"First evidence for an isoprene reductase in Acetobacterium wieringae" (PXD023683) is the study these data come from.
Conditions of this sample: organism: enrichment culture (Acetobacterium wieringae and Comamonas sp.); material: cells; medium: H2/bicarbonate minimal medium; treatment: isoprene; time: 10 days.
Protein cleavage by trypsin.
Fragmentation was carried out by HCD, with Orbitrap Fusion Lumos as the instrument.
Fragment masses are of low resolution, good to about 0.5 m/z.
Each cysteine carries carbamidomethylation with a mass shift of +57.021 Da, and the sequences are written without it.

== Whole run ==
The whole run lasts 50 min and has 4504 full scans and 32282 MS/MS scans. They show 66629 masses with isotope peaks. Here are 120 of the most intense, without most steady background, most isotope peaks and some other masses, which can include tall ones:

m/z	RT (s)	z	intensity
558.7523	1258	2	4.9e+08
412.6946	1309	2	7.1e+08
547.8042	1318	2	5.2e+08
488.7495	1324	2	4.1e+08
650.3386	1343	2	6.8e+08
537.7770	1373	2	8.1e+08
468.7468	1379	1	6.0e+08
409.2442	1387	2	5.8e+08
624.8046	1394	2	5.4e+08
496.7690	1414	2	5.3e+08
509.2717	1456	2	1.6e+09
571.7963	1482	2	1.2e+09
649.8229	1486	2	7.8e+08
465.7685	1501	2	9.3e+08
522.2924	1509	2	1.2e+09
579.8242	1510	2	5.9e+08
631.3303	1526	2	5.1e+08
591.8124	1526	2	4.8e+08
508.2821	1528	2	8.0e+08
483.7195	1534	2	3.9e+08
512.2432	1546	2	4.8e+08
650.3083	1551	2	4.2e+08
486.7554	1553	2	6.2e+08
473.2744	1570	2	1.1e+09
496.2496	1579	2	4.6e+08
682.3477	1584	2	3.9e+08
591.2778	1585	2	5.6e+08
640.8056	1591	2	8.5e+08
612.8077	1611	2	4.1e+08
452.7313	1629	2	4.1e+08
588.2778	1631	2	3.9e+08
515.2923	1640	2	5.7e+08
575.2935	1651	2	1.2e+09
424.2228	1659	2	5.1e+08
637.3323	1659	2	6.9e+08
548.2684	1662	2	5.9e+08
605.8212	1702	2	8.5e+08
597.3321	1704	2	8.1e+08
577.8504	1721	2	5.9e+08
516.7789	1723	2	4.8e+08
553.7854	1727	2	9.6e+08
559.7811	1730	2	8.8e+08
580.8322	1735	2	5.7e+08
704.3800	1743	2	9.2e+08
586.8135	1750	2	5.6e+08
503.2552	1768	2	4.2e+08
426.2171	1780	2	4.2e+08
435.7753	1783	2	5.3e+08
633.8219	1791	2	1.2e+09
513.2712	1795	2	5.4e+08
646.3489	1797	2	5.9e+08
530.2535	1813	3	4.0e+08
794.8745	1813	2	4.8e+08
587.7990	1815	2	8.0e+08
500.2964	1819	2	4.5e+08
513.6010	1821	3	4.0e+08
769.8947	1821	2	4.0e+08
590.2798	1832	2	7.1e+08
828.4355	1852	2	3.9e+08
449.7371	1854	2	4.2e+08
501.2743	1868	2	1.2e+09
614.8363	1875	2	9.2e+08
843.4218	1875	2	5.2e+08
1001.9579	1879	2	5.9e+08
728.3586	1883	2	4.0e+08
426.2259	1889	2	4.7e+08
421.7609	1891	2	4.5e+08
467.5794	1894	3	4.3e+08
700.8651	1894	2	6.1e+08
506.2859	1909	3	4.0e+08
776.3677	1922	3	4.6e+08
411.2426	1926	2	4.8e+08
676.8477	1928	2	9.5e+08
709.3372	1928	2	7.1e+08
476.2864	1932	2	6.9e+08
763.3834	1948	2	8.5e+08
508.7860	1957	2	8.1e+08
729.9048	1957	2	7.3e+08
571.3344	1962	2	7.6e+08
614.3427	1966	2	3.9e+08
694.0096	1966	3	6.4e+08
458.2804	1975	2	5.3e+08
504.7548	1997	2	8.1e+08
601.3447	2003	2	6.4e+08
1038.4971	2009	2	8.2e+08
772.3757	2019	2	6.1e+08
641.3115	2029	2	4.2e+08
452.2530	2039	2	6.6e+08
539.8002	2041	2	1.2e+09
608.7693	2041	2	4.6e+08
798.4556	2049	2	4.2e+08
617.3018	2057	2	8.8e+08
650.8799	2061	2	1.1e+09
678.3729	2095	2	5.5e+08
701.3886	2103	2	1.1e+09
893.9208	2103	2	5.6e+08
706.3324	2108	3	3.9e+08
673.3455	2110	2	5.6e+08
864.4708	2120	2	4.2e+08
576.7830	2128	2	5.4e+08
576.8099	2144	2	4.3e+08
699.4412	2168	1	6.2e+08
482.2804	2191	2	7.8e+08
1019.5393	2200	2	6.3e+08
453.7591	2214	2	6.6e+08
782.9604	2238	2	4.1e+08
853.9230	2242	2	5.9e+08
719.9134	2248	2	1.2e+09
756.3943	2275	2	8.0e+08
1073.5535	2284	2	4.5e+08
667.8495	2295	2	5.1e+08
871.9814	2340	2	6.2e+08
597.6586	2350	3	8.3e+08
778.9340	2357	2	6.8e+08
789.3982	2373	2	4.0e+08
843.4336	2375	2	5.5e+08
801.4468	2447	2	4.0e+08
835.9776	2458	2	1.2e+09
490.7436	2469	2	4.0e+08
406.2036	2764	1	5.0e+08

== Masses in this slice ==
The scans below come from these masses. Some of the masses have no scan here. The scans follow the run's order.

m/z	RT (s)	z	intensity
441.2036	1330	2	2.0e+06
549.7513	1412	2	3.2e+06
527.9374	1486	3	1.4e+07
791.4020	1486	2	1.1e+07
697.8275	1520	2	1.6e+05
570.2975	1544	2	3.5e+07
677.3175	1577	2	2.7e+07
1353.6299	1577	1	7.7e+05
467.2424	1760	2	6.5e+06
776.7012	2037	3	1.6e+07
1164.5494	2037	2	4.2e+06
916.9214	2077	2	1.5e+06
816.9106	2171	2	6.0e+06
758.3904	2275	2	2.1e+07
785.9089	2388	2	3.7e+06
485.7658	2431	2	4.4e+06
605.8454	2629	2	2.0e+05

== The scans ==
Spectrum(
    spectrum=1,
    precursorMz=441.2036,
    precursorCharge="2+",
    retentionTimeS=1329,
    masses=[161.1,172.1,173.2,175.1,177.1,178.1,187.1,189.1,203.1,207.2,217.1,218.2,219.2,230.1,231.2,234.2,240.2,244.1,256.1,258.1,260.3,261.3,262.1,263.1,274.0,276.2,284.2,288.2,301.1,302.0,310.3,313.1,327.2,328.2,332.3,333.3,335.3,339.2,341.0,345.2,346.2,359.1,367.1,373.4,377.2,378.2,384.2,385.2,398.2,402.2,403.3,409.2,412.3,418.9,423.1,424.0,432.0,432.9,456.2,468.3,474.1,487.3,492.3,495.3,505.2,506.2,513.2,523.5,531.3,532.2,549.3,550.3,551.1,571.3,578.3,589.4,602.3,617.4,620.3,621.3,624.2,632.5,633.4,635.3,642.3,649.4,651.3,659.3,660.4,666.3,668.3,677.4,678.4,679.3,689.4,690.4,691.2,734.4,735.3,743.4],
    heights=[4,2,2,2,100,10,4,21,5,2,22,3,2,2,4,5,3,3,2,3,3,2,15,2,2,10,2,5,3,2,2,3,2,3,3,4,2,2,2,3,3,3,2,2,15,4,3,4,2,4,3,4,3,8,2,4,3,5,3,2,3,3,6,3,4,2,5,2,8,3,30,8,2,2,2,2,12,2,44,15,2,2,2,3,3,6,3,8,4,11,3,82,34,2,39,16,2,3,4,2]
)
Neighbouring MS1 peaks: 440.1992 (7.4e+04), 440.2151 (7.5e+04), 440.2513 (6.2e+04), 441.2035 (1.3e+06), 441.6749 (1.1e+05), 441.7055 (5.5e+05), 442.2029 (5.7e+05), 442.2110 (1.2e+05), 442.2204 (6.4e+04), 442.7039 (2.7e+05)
Fragment matches: -
Match: no confident match

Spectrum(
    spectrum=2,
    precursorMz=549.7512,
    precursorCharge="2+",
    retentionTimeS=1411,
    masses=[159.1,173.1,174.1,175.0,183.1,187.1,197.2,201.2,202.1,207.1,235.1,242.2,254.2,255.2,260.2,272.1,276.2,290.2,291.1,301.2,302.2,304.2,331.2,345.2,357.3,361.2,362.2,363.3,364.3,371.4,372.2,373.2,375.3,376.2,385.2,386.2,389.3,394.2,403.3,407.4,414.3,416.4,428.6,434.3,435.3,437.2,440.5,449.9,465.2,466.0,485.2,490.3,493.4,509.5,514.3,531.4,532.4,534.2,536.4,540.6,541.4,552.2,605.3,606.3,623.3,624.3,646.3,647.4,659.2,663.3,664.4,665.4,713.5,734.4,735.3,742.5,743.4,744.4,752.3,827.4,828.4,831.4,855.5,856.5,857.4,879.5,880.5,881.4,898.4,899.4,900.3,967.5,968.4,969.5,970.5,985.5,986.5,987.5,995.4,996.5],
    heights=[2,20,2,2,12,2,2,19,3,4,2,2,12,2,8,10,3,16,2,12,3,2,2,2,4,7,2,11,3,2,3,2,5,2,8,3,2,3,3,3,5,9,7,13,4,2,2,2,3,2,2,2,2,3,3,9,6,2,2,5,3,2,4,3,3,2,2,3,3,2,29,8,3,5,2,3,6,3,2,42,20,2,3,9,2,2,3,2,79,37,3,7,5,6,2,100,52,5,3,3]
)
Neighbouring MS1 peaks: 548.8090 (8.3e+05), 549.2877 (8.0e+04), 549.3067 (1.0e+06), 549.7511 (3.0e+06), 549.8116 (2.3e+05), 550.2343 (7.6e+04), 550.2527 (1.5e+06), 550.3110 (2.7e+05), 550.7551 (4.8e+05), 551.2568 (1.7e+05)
Fragment matches:
276.2,y(2)
363.3,y(3)
434.3,y(4)
664.4,y(6)
827.4,y(7)
898.4,y(8)
985.5,y(9)
201.2,b(2)
272.1,b(3)
435.3,b(4)
665.4,b(6)
880.5,y(8)-H2O
967.5,y(9)-H2O
183.1,b(2)-H2O
254.2,b(3)-H2O
173.1,a(2)
407.4,a(4)
364.3,y(3) M+1
828.4,y(7) M+1
899.4,y(8) M+1
986.5,y(9) M+1
Match: ISAYDDASEK, 99%

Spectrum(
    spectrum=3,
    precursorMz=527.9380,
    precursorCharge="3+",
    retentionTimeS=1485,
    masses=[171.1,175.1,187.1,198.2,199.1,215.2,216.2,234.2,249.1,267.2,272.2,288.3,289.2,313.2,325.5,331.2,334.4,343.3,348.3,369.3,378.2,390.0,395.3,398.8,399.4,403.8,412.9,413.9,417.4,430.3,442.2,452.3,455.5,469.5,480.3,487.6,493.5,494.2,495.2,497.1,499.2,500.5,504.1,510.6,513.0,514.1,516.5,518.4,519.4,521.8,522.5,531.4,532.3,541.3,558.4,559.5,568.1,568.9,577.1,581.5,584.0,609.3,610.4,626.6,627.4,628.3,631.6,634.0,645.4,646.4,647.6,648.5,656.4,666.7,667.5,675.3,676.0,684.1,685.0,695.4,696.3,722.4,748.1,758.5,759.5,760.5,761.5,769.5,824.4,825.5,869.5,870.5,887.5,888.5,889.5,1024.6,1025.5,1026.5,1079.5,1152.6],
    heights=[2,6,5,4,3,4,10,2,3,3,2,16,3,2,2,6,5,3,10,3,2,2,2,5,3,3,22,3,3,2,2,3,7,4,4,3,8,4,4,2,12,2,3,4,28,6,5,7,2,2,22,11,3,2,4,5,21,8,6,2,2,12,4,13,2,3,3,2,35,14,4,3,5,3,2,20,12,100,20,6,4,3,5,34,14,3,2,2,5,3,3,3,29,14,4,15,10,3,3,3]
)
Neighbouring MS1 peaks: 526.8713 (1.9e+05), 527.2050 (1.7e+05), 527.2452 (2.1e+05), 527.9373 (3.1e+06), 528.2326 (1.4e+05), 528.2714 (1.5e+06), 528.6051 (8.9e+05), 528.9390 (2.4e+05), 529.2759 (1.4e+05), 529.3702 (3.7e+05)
Fragment matches:
175.1,y(1)
288.3,y(2)
417.4,y(3)
531.4,y(4)
645.4,y(5)
758.5,y(6)
887.5,y(7)
1024.6,y(8)
513.0,y(8)++
1152.6,y(9)
626.6,y(10)++
684.1,y(11)++
499.2,y(12)+++
216.2,b(2)
331.2,b(3)
430.3,b(4)
558.4,b(5)
695.4,b(6)
348.3,b(6)++
824.4,b(7)
412.9,b(7)++
628.3,y(5)-NH3
198.2,b(2)-H2O
541.3,b(5)-NH3
532.3,y(4) M+1
646.4,y(5) M+1
759.5,y(6) M+1
825.5,b(7) M+1
888.5,y(7) M+1
1025.5,y(8) M+1
Match: SKDVQHEINNEIR, 99%

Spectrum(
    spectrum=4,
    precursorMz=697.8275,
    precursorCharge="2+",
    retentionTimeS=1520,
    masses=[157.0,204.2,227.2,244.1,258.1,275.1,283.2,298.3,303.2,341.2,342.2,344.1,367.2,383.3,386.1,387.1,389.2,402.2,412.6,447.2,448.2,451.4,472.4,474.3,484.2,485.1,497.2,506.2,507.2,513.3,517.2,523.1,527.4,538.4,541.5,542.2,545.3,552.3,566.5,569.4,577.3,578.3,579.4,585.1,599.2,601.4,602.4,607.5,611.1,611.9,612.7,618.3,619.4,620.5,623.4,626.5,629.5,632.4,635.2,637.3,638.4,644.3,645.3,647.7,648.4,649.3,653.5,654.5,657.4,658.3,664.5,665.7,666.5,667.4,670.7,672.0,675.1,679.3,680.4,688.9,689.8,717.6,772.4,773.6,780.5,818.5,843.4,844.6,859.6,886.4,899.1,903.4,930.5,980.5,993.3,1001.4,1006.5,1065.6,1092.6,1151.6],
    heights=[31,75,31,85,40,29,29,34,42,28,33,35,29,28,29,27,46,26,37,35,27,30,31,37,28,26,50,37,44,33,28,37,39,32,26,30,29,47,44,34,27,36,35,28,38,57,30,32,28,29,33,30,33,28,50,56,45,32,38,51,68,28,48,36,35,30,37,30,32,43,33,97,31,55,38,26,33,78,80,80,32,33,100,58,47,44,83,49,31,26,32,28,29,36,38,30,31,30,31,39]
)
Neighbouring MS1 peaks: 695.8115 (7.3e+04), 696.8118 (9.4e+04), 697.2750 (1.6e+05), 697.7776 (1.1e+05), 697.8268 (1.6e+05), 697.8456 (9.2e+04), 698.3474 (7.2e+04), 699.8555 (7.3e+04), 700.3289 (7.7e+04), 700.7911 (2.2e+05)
Fragment matches:
474.3,y(4)
545.3,y(5)
658.3,y(6)
772.4,y(8)
843.4,y(9)
1006.5,y(10)
618.3,y(13)++
389.2,b(4)
552.3,b(5)
623.4,b(6)
680.4,b(7)
903.4,b(10)-H2O
275.1,b(3) or y(2)
688.9,prec-H2O++
844.6,y(9) M+1
Match: CGGNYAGGLAAQQK, 99%

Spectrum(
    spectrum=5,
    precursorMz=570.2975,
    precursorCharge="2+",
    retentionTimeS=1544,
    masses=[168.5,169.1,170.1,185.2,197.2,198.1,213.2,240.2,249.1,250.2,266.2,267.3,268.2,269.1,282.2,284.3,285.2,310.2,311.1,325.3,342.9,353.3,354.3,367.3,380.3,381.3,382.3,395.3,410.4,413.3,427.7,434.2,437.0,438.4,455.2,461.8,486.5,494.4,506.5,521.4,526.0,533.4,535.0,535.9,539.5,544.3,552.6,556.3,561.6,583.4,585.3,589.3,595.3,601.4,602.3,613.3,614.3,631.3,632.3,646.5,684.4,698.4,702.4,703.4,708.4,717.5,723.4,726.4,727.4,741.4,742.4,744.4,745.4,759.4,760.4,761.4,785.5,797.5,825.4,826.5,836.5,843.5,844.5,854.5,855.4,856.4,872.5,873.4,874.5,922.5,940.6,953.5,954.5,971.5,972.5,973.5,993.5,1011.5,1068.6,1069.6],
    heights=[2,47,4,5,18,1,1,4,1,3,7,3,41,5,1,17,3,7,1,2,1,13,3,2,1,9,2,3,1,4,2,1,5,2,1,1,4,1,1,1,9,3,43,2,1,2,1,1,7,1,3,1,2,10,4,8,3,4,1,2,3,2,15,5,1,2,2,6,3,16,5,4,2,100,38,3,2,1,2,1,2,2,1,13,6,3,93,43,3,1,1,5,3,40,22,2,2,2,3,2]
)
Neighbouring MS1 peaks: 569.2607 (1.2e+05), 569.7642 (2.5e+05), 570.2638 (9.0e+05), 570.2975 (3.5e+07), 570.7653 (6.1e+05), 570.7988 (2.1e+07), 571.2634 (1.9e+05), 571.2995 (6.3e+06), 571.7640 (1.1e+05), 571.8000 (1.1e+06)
Fragment matches:
284.3,y(2)
413.3,y(3)
544.3,y(4)
601.4,y(5)
702.4,y(6)
759.4,y(7)
872.5,y(8)
437.0,y(8)++
971.5,y(9)
486.5,y(9)++
1068.6,y(10)
535.0,y(10)++
169.1,b(2)
268.2,b(3)
381.3,b(4)
438.4,b(5)
727.4,b(8)
266.2,y(2)-H2O
395.3,y(3)-H2O
684.4,y(6)-H2O
741.4,y(7)-H2O
854.5,y(8)-H2O
953.5,y(9)-H2O
526.0,y(10)-H2O++
250.2,b(3)-H2O
240.2,a(3)
353.3,a(4)
382.3,b(4) M+1
602.3,y(5) M+1
703.4,y(6) M+1
760.4,y(7) M+1
873.4,y(8) M+1
972.5,y(9) M+1
1069.6,y(10) M+1
Match: APVIGTGMEHK, 99%

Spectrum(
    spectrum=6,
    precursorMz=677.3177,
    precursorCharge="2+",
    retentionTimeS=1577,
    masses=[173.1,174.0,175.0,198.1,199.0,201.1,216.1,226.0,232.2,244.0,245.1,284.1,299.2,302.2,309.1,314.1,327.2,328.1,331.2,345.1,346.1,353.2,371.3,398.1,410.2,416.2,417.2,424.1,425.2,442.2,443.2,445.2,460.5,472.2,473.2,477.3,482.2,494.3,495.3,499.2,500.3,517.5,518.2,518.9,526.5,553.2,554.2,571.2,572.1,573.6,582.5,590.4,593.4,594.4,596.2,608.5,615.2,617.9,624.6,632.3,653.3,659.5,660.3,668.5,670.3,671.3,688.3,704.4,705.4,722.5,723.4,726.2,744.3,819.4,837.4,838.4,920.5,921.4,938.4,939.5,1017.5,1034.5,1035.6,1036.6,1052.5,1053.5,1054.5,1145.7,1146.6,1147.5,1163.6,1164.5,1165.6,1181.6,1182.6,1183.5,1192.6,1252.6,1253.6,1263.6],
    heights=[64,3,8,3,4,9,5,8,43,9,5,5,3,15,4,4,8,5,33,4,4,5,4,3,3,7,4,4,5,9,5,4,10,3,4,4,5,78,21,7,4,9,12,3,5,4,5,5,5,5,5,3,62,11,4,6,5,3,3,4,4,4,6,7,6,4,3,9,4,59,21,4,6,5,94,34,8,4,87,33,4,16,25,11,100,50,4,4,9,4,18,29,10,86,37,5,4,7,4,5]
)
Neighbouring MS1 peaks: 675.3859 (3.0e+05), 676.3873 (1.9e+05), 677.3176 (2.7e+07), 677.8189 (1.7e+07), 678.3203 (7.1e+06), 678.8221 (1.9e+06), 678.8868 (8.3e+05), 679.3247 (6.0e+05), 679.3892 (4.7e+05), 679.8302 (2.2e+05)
Fragment matches:
232.2,y(2)
331.2,y(3)
494.3,y(4)
593.4,y(5)
722.5,y(6)
837.4,y(7)
938.4,y(8)
1052.5,y(9)
1181.6,y(10)
1252.6,y(11)
173.1,b(2)
302.2,b(3)
416.2,b(4)
632.3,b(6)
477.3,y(4)-NH3
704.4,y(6)-H2O
819.4,y(7)-H2O
920.5,y(8)-H2O
1034.5,y(9)-H2O
1035.6,y(9)-NH3
1163.6,y(10)-H2O
1164.5,y(10)-NH3
284.1,b(3)-H2O
398.1,b(4)-H2O
499.2,b(5)-H2O
744.3,b(7)-NH3
495.3,y(4) M+1
594.4,y(5) M+1
723.4,y(6) M+1
838.4,y(7) M+1
939.5,y(8) M+1
1036.6,y(9)-NH3 M+1
1053.5,y(9) M+1
1165.6,y(10)-NH3 M+1
1182.6,y(10) M+1
1253.6,y(11) M+1
Match: TAENTDEVYVGR, 99%

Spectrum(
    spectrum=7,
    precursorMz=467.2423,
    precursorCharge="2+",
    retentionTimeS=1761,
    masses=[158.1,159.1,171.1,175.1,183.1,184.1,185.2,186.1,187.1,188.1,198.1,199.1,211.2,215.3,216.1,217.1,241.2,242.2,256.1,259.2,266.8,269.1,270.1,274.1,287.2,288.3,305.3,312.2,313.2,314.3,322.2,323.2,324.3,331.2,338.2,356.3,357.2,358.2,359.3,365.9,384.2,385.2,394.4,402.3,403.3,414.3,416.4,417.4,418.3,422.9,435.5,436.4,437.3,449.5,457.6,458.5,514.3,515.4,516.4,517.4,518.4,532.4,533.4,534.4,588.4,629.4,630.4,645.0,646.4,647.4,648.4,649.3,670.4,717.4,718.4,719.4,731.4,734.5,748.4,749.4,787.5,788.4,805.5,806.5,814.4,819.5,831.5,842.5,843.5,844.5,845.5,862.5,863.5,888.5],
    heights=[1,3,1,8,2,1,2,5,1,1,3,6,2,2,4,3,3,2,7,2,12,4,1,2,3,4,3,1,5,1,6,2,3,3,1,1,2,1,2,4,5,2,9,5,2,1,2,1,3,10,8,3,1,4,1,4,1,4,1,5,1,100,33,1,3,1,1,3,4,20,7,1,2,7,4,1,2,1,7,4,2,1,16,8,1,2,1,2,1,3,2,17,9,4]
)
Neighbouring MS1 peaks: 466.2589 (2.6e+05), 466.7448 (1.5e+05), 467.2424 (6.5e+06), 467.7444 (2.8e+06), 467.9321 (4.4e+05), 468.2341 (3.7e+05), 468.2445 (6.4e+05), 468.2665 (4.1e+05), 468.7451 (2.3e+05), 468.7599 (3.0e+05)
Fragment matches:
175.1,y(1)
322.2,y(2)
532.4,y(4)
266.8,y(4)++
647.4,y(5)
324.3,y(5)++
748.4,y(6)
805.5,y(7)
862.5,y(8)
186.1,b(3)
287.2,b(4)
402.3,b(5)
305.3,y(2)-NH3
418.3,y(3)-NH3
515.4,y(4)-NH3
394.4,y(7)-H2O++
844.5,y(8)-H2O
422.9,y(8)-H2O++
269.1,b(4)-H2O
384.2,b(5)-H2O
403.3,b(5) M+1
516.4,y(4)-NH3 M+1
533.4,y(4) M+1
648.4,y(5) M+1
749.4,y(6) M+1
806.5,y(7) M+1
863.5,y(8) M+1
Match: AGGTDPIFR, 99%

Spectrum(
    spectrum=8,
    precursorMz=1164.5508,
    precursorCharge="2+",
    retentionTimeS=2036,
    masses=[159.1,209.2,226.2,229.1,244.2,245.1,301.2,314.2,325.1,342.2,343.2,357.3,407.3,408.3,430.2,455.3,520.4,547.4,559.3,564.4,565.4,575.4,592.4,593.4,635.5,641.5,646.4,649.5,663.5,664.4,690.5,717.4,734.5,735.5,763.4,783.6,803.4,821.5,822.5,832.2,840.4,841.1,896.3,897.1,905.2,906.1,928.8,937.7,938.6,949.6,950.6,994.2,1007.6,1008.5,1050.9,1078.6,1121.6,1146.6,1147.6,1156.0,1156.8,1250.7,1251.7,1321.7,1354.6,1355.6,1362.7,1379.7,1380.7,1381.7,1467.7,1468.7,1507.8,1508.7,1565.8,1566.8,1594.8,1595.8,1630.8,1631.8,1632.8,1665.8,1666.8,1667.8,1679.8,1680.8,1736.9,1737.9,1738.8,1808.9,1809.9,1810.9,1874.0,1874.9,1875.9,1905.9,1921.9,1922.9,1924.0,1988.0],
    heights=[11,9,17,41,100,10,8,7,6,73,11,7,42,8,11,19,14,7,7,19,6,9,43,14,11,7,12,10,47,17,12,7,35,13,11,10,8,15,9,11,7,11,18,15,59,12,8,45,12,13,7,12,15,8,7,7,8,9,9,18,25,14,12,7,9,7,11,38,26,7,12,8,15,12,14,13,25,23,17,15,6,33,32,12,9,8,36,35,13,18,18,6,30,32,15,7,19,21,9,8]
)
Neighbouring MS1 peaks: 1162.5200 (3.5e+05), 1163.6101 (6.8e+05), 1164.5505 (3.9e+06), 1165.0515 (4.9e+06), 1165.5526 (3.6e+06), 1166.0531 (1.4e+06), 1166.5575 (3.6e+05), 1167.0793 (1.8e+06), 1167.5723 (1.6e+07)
Fragment matches:
244.2,y(2)
407.3,y(3)
520.4,y(4)
649.5,y(5)
763.4,y(6)
949.6,y(7)
1078.6,y(8)
1321.7,y(10)
1507.8,y(12)
1594.8,y(13)
1665.8,y(14)
1736.9,y(15)
1874.0,y(16)
937.7,y(16)++
994.2,y(17)++
1050.9,y(18)++
229.1,b(2)
342.2,b(3)
455.3,b(4)
592.4,b(5)
663.5,b(6)
734.5,b(7)
821.5,b(8)
1007.6,b(10)
1121.6,b(11)
1250.7,b(12)
1379.7,b(13)
690.5,b(13)++
1565.8,b(14)
783.6,b(14)++
1679.8,b(15)
840.4,b(15)++
1808.9,b(16)
905.2,b(16)++
1921.9,b(17)
226.2,y(2)-H2O
325.1,b(3)-NH3
575.4,b(5)-NH3
646.4,b(6)-NH3
717.4,b(7)-NH3
803.4,b(8)-H2O
1362.7,b(13)-NH3
314.2,a(3)
564.4,a(5)
635.5,a(6)
1156.0,prec-H2O++
159.1,immonium W
408.3,y(3) M+1
593.4,b(5) M+1
664.4,b(6) M+1
735.5,b(7) M+1
822.5,b(8) M+1
950.6,y(7) M+1
1008.5,b(10) M+1
1251.7,b(12) M+1
1380.7,b(13) M+1
1508.7,y(12) M+1
1566.8,b(14) M+1
1595.8,y(13) M+1
1666.8,y(14) M+1
1680.8,b(15) M+1
1737.9,y(15) M+1
1809.9,b(16) M+1
1874.9,y(16) M+1
1922.9,b(17) M+1
Match: NNLLHAASGENEEWNELYPK, 99%

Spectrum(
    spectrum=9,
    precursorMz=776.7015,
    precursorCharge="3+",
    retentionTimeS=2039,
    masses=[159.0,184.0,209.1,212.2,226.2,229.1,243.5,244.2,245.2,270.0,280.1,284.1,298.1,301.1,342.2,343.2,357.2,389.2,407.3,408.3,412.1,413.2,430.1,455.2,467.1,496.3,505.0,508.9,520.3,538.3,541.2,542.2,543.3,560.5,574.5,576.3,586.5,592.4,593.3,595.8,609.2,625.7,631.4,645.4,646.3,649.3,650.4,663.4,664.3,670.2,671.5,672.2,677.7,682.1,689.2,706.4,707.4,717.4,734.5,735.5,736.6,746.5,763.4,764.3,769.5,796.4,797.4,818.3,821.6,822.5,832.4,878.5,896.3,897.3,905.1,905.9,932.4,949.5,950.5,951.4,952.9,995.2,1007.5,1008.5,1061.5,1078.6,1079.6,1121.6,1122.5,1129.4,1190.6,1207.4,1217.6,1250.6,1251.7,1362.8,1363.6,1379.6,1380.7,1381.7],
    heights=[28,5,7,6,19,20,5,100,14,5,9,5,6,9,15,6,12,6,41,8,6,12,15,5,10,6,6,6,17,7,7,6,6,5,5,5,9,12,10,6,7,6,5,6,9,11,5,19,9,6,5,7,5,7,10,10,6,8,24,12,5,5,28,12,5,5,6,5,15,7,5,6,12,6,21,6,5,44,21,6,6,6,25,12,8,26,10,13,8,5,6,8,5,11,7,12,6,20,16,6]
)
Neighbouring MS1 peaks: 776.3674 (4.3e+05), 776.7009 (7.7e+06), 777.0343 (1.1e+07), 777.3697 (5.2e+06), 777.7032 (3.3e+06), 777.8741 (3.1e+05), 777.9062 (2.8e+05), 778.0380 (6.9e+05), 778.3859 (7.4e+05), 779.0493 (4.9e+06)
Same neutral mass as scan 8, in a different charge state and at about the same time. Recurring here: scan 8's b(16)++, y(2), y(3), y(4), y(5), y(6), y(7) and y(8).
Fragment matches:
244.2,y(2)
407.3,y(3)
520.3,y(4)
649.3,y(5)
763.4,y(6)
949.5,y(7)
1078.6,y(8)
229.1,b(2)
342.2,b(3)
455.2,b(4)
592.4,b(5)
663.4,b(6)
734.5,b(7)
821.6,b(8)
878.5,b(9)
1007.5,b(10)
1121.6,b(11)
1250.6,b(12)
1379.6,b(13)
905.1,b(16)++
226.2,y(2)-H2O
631.4,y(5)-H2O
1061.5,y(8)-NH3
212.2,b(2)-NH3
645.4,b(6)-H2O
646.3,b(6)-NH3
706.4,a(7)
159.0,immonium W
408.3,y(3) M+1
650.4,y(5) M+1
664.3,b(6) M+1
735.5,b(7) M+1
764.3,y(6) M+1
822.5,b(8) M+1
950.5,y(7) M+1
1008.5,b(10) M+1
1079.6,y(8) M+1
1122.5,b(11) M+1
1251.7,b(12) M+1
1380.7,b(13) M+1
Match: NNLLHAASGENEEWNELYPK, 99%

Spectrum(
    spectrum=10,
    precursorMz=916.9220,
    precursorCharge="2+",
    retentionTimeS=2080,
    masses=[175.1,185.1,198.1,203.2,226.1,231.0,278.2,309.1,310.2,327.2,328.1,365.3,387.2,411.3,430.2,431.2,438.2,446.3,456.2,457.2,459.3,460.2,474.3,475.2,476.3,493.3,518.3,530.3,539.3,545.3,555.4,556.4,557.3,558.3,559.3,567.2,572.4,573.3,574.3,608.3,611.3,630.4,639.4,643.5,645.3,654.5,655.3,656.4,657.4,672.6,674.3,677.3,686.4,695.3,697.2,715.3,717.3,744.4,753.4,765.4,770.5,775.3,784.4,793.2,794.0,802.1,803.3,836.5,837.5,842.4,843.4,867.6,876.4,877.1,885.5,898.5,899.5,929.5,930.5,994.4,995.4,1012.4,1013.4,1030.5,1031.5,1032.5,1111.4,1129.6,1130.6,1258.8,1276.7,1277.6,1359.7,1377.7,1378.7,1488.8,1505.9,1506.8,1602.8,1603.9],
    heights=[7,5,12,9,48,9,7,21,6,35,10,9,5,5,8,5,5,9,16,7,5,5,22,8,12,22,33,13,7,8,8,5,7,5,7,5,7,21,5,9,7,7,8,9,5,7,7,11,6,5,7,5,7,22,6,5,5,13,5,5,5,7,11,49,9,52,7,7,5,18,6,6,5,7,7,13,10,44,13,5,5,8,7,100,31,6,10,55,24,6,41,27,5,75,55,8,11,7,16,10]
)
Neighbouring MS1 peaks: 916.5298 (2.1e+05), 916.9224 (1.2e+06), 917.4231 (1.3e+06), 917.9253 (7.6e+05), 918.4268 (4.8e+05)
Fragment matches:
278.2,y(2)
365.3,y(3)
493.3,y(4)
608.3,y(5)
695.3,y(6)
842.4,y(7)
929.5,y(8)
1030.5,y(9)
1129.6,y(10)
1276.7,y(11)
1377.7,y(12)
1505.9,y(13)
753.4,y(13)++
1602.8,y(14)
802.1,y(14)++
231.0,b(2)
456.2,b(4)
557.3,b(5)
476.3,y(4)-NH3
677.3,y(6)-H2O
1012.4,y(9)-H2O
1359.7,y(12)-H2O
1488.8,y(13)-NH3
744.4,y(13)-H2O++
438.2,b(4)-H2O
539.3,b(5)-H2O
686.4,b(6)-H2O
203.2,a(2)
843.4,y(7) M+1
930.5,y(8) M+1
1031.5,y(9) M+1
1130.6,y(10) M+1
1277.6,y(11) M+1
1378.7,y(12) M+1
1506.8,y(13) M+1
1603.9,y(14) M+1
Match: TEPQTFVTSFSDQSMK, 99%

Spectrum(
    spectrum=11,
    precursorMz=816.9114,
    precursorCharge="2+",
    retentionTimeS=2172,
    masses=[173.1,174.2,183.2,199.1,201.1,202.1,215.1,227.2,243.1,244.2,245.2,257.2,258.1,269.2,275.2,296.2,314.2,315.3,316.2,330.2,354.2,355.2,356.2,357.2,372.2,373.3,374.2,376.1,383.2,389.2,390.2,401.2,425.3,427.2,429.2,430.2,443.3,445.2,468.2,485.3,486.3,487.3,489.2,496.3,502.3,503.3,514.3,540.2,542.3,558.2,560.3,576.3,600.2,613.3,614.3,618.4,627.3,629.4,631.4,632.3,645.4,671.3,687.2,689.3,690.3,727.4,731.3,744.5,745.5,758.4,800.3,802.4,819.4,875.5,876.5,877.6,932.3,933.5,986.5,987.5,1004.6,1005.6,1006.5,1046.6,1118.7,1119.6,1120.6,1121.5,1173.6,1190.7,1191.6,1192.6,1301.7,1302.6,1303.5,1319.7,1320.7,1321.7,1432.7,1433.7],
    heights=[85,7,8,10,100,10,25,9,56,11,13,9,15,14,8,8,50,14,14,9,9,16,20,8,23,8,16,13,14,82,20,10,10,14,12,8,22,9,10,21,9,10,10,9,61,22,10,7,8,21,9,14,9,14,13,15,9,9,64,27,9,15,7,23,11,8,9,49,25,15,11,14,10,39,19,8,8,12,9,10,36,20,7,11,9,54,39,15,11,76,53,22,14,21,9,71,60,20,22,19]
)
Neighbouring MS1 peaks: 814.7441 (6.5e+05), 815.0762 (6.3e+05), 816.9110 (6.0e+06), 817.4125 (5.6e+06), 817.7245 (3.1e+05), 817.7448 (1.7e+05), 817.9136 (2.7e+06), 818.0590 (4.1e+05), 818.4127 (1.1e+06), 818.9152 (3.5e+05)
Fragment matches:
275.2,y(2)
389.2,y(3)
502.3,y(4)
631.4,y(5)
744.5,y(6)
875.5,y(7)
1004.6,y(8)
1119.6,y(9)
560.3,y(9)++
1190.7,y(10)
1319.7,y(11)
1432.7,y(12)
201.1,b(2)
314.2,b(3)
443.3,b(4)
514.3,b(5)
629.4,b(6)
758.4,b(7)
257.2,y(2)-H2O
372.2,y(3)-NH3
485.3,y(4)-NH3
613.3,y(5)-H2O
727.4,y(6)-NH3
987.5,y(8)-NH3
1173.6,y(10)-NH3
1301.7,y(11)-H2O
1302.6,y(11)-NH3
183.2,b(2)-H2O
296.2,b(3)-H2O
425.3,b(4)-H2O
496.3,b(5)-H2O
173.1,a(2)
373.3,y(3)-NH3 M+1
390.2,y(3) M+1
503.3,y(4) M+1
632.3,y(5) M+1
745.5,y(6) M+1
876.5,y(7) M+1
1005.6,y(8) M+1
1120.6,y(9) M+1
1191.6,y(10) M+1
1303.5,y(11)-NH3 M+1
1320.7,y(11) M+1
1433.7,y(12) M+1
Match: SLIEADEMLEINQK, 99%

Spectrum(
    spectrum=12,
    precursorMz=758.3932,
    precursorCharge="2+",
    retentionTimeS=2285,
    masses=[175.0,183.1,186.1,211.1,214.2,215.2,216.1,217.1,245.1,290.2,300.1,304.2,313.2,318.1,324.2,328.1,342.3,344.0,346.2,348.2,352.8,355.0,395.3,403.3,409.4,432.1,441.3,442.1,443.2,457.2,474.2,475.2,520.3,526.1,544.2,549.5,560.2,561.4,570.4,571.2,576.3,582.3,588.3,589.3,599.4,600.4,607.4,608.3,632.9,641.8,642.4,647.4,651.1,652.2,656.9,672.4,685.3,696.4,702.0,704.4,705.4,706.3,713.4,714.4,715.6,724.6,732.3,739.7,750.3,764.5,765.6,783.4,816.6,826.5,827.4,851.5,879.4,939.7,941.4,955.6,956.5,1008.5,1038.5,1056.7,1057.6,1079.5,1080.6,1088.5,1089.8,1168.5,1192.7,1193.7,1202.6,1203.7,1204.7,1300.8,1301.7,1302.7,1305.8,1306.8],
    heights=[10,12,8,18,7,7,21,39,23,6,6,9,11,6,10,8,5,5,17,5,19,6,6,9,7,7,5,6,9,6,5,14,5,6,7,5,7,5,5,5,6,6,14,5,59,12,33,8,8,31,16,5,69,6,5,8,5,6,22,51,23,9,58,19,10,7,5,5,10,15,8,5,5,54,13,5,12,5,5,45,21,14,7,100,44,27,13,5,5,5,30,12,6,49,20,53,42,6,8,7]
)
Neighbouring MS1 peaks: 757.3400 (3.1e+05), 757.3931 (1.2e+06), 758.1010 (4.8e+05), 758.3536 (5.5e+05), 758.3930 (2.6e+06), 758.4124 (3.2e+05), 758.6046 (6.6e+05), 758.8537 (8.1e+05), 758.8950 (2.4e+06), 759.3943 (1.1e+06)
Fragment matches:
175.0,y(1)
290.2,y(2)
403.3,y(3)
599.4,y(5)
713.4,y(6)
826.5,y(7)
955.6,y(8)
1056.7,y(9)
1203.7,y(10)
1300.8,y(11)
651.1,y(11)++
216.1,b(2)
313.2,b(3)
582.3,y(5)-NH3
696.4,y(6)-NH3
1038.5,y(9)-H2O
443.2,b(4)-NH3
544.2,b(5)-NH3
672.4,b(6)-H2O
600.4,y(5) M+1
714.4,y(6) M+1
827.4,y(7) M+1
956.5,y(8) M+1
1057.6,y(9) M+1
1204.7,y(10) M+1
1301.7,y(11) M+1
Match: TNPFTELNPVLDR, 99%

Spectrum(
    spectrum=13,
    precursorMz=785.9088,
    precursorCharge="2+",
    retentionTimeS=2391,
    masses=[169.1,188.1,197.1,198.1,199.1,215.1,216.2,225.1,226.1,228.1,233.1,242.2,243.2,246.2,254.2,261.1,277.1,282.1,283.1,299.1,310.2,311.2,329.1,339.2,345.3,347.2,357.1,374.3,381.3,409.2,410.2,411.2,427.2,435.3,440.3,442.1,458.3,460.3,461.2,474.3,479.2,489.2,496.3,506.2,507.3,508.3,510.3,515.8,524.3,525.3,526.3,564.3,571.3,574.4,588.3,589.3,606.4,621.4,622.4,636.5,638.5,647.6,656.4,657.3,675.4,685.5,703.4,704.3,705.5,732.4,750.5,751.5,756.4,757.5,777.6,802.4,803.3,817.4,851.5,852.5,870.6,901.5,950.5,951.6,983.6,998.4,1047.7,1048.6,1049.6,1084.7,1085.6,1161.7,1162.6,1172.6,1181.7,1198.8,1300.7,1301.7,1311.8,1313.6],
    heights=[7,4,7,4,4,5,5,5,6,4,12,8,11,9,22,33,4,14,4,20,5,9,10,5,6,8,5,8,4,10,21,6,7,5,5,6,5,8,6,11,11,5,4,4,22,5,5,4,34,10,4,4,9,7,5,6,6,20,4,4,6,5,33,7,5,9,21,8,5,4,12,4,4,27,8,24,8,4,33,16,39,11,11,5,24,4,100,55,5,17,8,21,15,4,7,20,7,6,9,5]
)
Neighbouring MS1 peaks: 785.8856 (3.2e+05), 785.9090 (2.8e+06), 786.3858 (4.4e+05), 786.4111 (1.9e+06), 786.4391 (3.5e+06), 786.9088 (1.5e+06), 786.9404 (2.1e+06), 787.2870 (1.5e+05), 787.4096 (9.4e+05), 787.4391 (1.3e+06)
Fragment matches:
246.2,y(2)
345.3,y(3)
474.3,y(4)
750.5,y(6)
851.5,y(7)
1047.7,y(9)
1161.7,y(10)
169.1,b(2)
282.1,b(3)
410.2,b(4)
524.3,b(5)
228.1,y(2)-H2O
732.4,y(6)-H2O
506.2,b(5)-H2O
507.3,b(5)-NH3
703.4,b(7)-NH3
254.2,a(3)
496.3,a(5)
621.4,b(6) or y(5)
950.5,y(8) or b(9)
411.2,b(4) M+1
508.3,b(5)-NH3 M+1
525.3,b(5) M+1
704.3,b(7)-NH3 M+1
751.5,y(6) M+1
852.5,y(7) M+1
1048.6,y(9) M+1
1162.6,y(10) M+1
Match: [-17.0265]-QGIQNPVTEFEVVK, 99%

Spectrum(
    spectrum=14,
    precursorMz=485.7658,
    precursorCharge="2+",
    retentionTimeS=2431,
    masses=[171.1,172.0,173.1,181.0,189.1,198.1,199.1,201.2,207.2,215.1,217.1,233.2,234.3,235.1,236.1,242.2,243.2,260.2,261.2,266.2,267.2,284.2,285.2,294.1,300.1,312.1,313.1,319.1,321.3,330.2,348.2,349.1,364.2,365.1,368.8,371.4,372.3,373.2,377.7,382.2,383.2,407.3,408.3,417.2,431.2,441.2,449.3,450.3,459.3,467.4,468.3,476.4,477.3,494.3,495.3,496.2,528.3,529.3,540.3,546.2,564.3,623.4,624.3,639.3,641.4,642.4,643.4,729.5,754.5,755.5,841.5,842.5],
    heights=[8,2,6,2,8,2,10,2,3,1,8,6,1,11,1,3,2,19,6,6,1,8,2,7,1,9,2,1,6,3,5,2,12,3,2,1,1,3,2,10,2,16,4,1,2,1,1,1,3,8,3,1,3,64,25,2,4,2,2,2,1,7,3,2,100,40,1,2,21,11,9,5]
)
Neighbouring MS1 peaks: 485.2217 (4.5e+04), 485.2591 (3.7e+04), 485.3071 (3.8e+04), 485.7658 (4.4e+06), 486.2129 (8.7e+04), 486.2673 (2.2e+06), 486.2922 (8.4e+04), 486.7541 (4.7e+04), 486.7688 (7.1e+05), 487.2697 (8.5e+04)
Fragment matches:
260.2,y(2)
407.3,y(3)
494.3,y(4)
641.4,y(5)
321.3,y(5)++
754.5,y(6)
841.5,y(7)
217.1,b(2)
330.2,b(3)
242.2,y(2)-H2O
623.4,y(5)-H2O
199.1,b(2)-H2O
312.1,b(3)-H2O
459.3,b(4)-H2O
546.2,b(5)-H2O
189.1,a(2)
408.3,y(3) M+1
495.3,y(4) M+1
642.4,y(5) M+1
755.5,y(6) M+1
842.5,y(7) M+1
Match: ESIFSFLK, 99%

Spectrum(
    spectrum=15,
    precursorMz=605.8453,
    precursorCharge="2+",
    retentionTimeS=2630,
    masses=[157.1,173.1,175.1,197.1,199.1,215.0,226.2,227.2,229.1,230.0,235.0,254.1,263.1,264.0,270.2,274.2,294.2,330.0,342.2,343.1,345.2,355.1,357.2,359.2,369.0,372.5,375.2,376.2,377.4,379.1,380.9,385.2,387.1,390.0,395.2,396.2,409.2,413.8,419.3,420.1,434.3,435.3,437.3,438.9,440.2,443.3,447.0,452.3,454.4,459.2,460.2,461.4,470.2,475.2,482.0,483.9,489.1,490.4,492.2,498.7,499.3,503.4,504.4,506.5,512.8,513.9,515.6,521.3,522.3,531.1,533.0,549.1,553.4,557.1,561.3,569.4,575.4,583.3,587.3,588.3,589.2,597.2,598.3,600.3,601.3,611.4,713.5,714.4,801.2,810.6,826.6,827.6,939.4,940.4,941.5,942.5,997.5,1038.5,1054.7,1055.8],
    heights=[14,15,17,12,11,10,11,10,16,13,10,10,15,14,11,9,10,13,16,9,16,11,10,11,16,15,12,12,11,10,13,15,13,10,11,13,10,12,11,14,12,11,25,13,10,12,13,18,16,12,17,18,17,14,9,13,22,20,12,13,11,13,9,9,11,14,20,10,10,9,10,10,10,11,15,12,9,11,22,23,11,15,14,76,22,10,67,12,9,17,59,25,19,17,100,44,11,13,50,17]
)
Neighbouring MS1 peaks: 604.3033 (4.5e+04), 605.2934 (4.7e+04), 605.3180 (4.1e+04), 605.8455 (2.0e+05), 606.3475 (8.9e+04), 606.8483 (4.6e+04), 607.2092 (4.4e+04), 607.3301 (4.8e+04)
Fragment matches:
175.1,y(1)
274.2,y(2)
437.3,y(3)
600.3,y(4)
713.5,y(5)
826.6,y(6)
941.5,y(7)
1054.7,y(8)
157.1,b(2)
270.2,b(3)
385.2,b(4)
611.4,b(6)
419.3,y(3)-H2O
601.3,y(4) M+1
714.4,y(5) M+1
827.6,y(6) M+1
942.5,y(7) M+1
1055.8,y(8) M+1
Match: GVLDLLYYVR, 99%

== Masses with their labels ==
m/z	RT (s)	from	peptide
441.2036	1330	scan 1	unassigned
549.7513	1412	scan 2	ISAYDDASEK
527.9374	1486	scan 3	SKDVQHEINNEIR
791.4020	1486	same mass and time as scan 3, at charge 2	SKDVQHEINNEIR
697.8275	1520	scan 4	CGGNYAGGLAAQQK
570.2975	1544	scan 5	APVIGTGMEHK
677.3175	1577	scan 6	TAENTDEVYVGR
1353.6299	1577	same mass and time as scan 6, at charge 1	TAENTDEVYVGR
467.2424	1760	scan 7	AGGTDPIFR
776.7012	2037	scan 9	NNLLHAASGENEEWNELYPK
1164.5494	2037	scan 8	NNLLHAASGENEEWNELYPK
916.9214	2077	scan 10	TEPQTFVTSFSDQSMK
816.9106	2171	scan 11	SLIEADEMLEINQK
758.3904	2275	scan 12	TNPFTELNPVLDR
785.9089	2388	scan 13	[-17.0265]-QGIQNPVTEFEVVK
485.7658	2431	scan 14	ESIFSFLK
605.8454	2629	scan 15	GVLDLLYYVR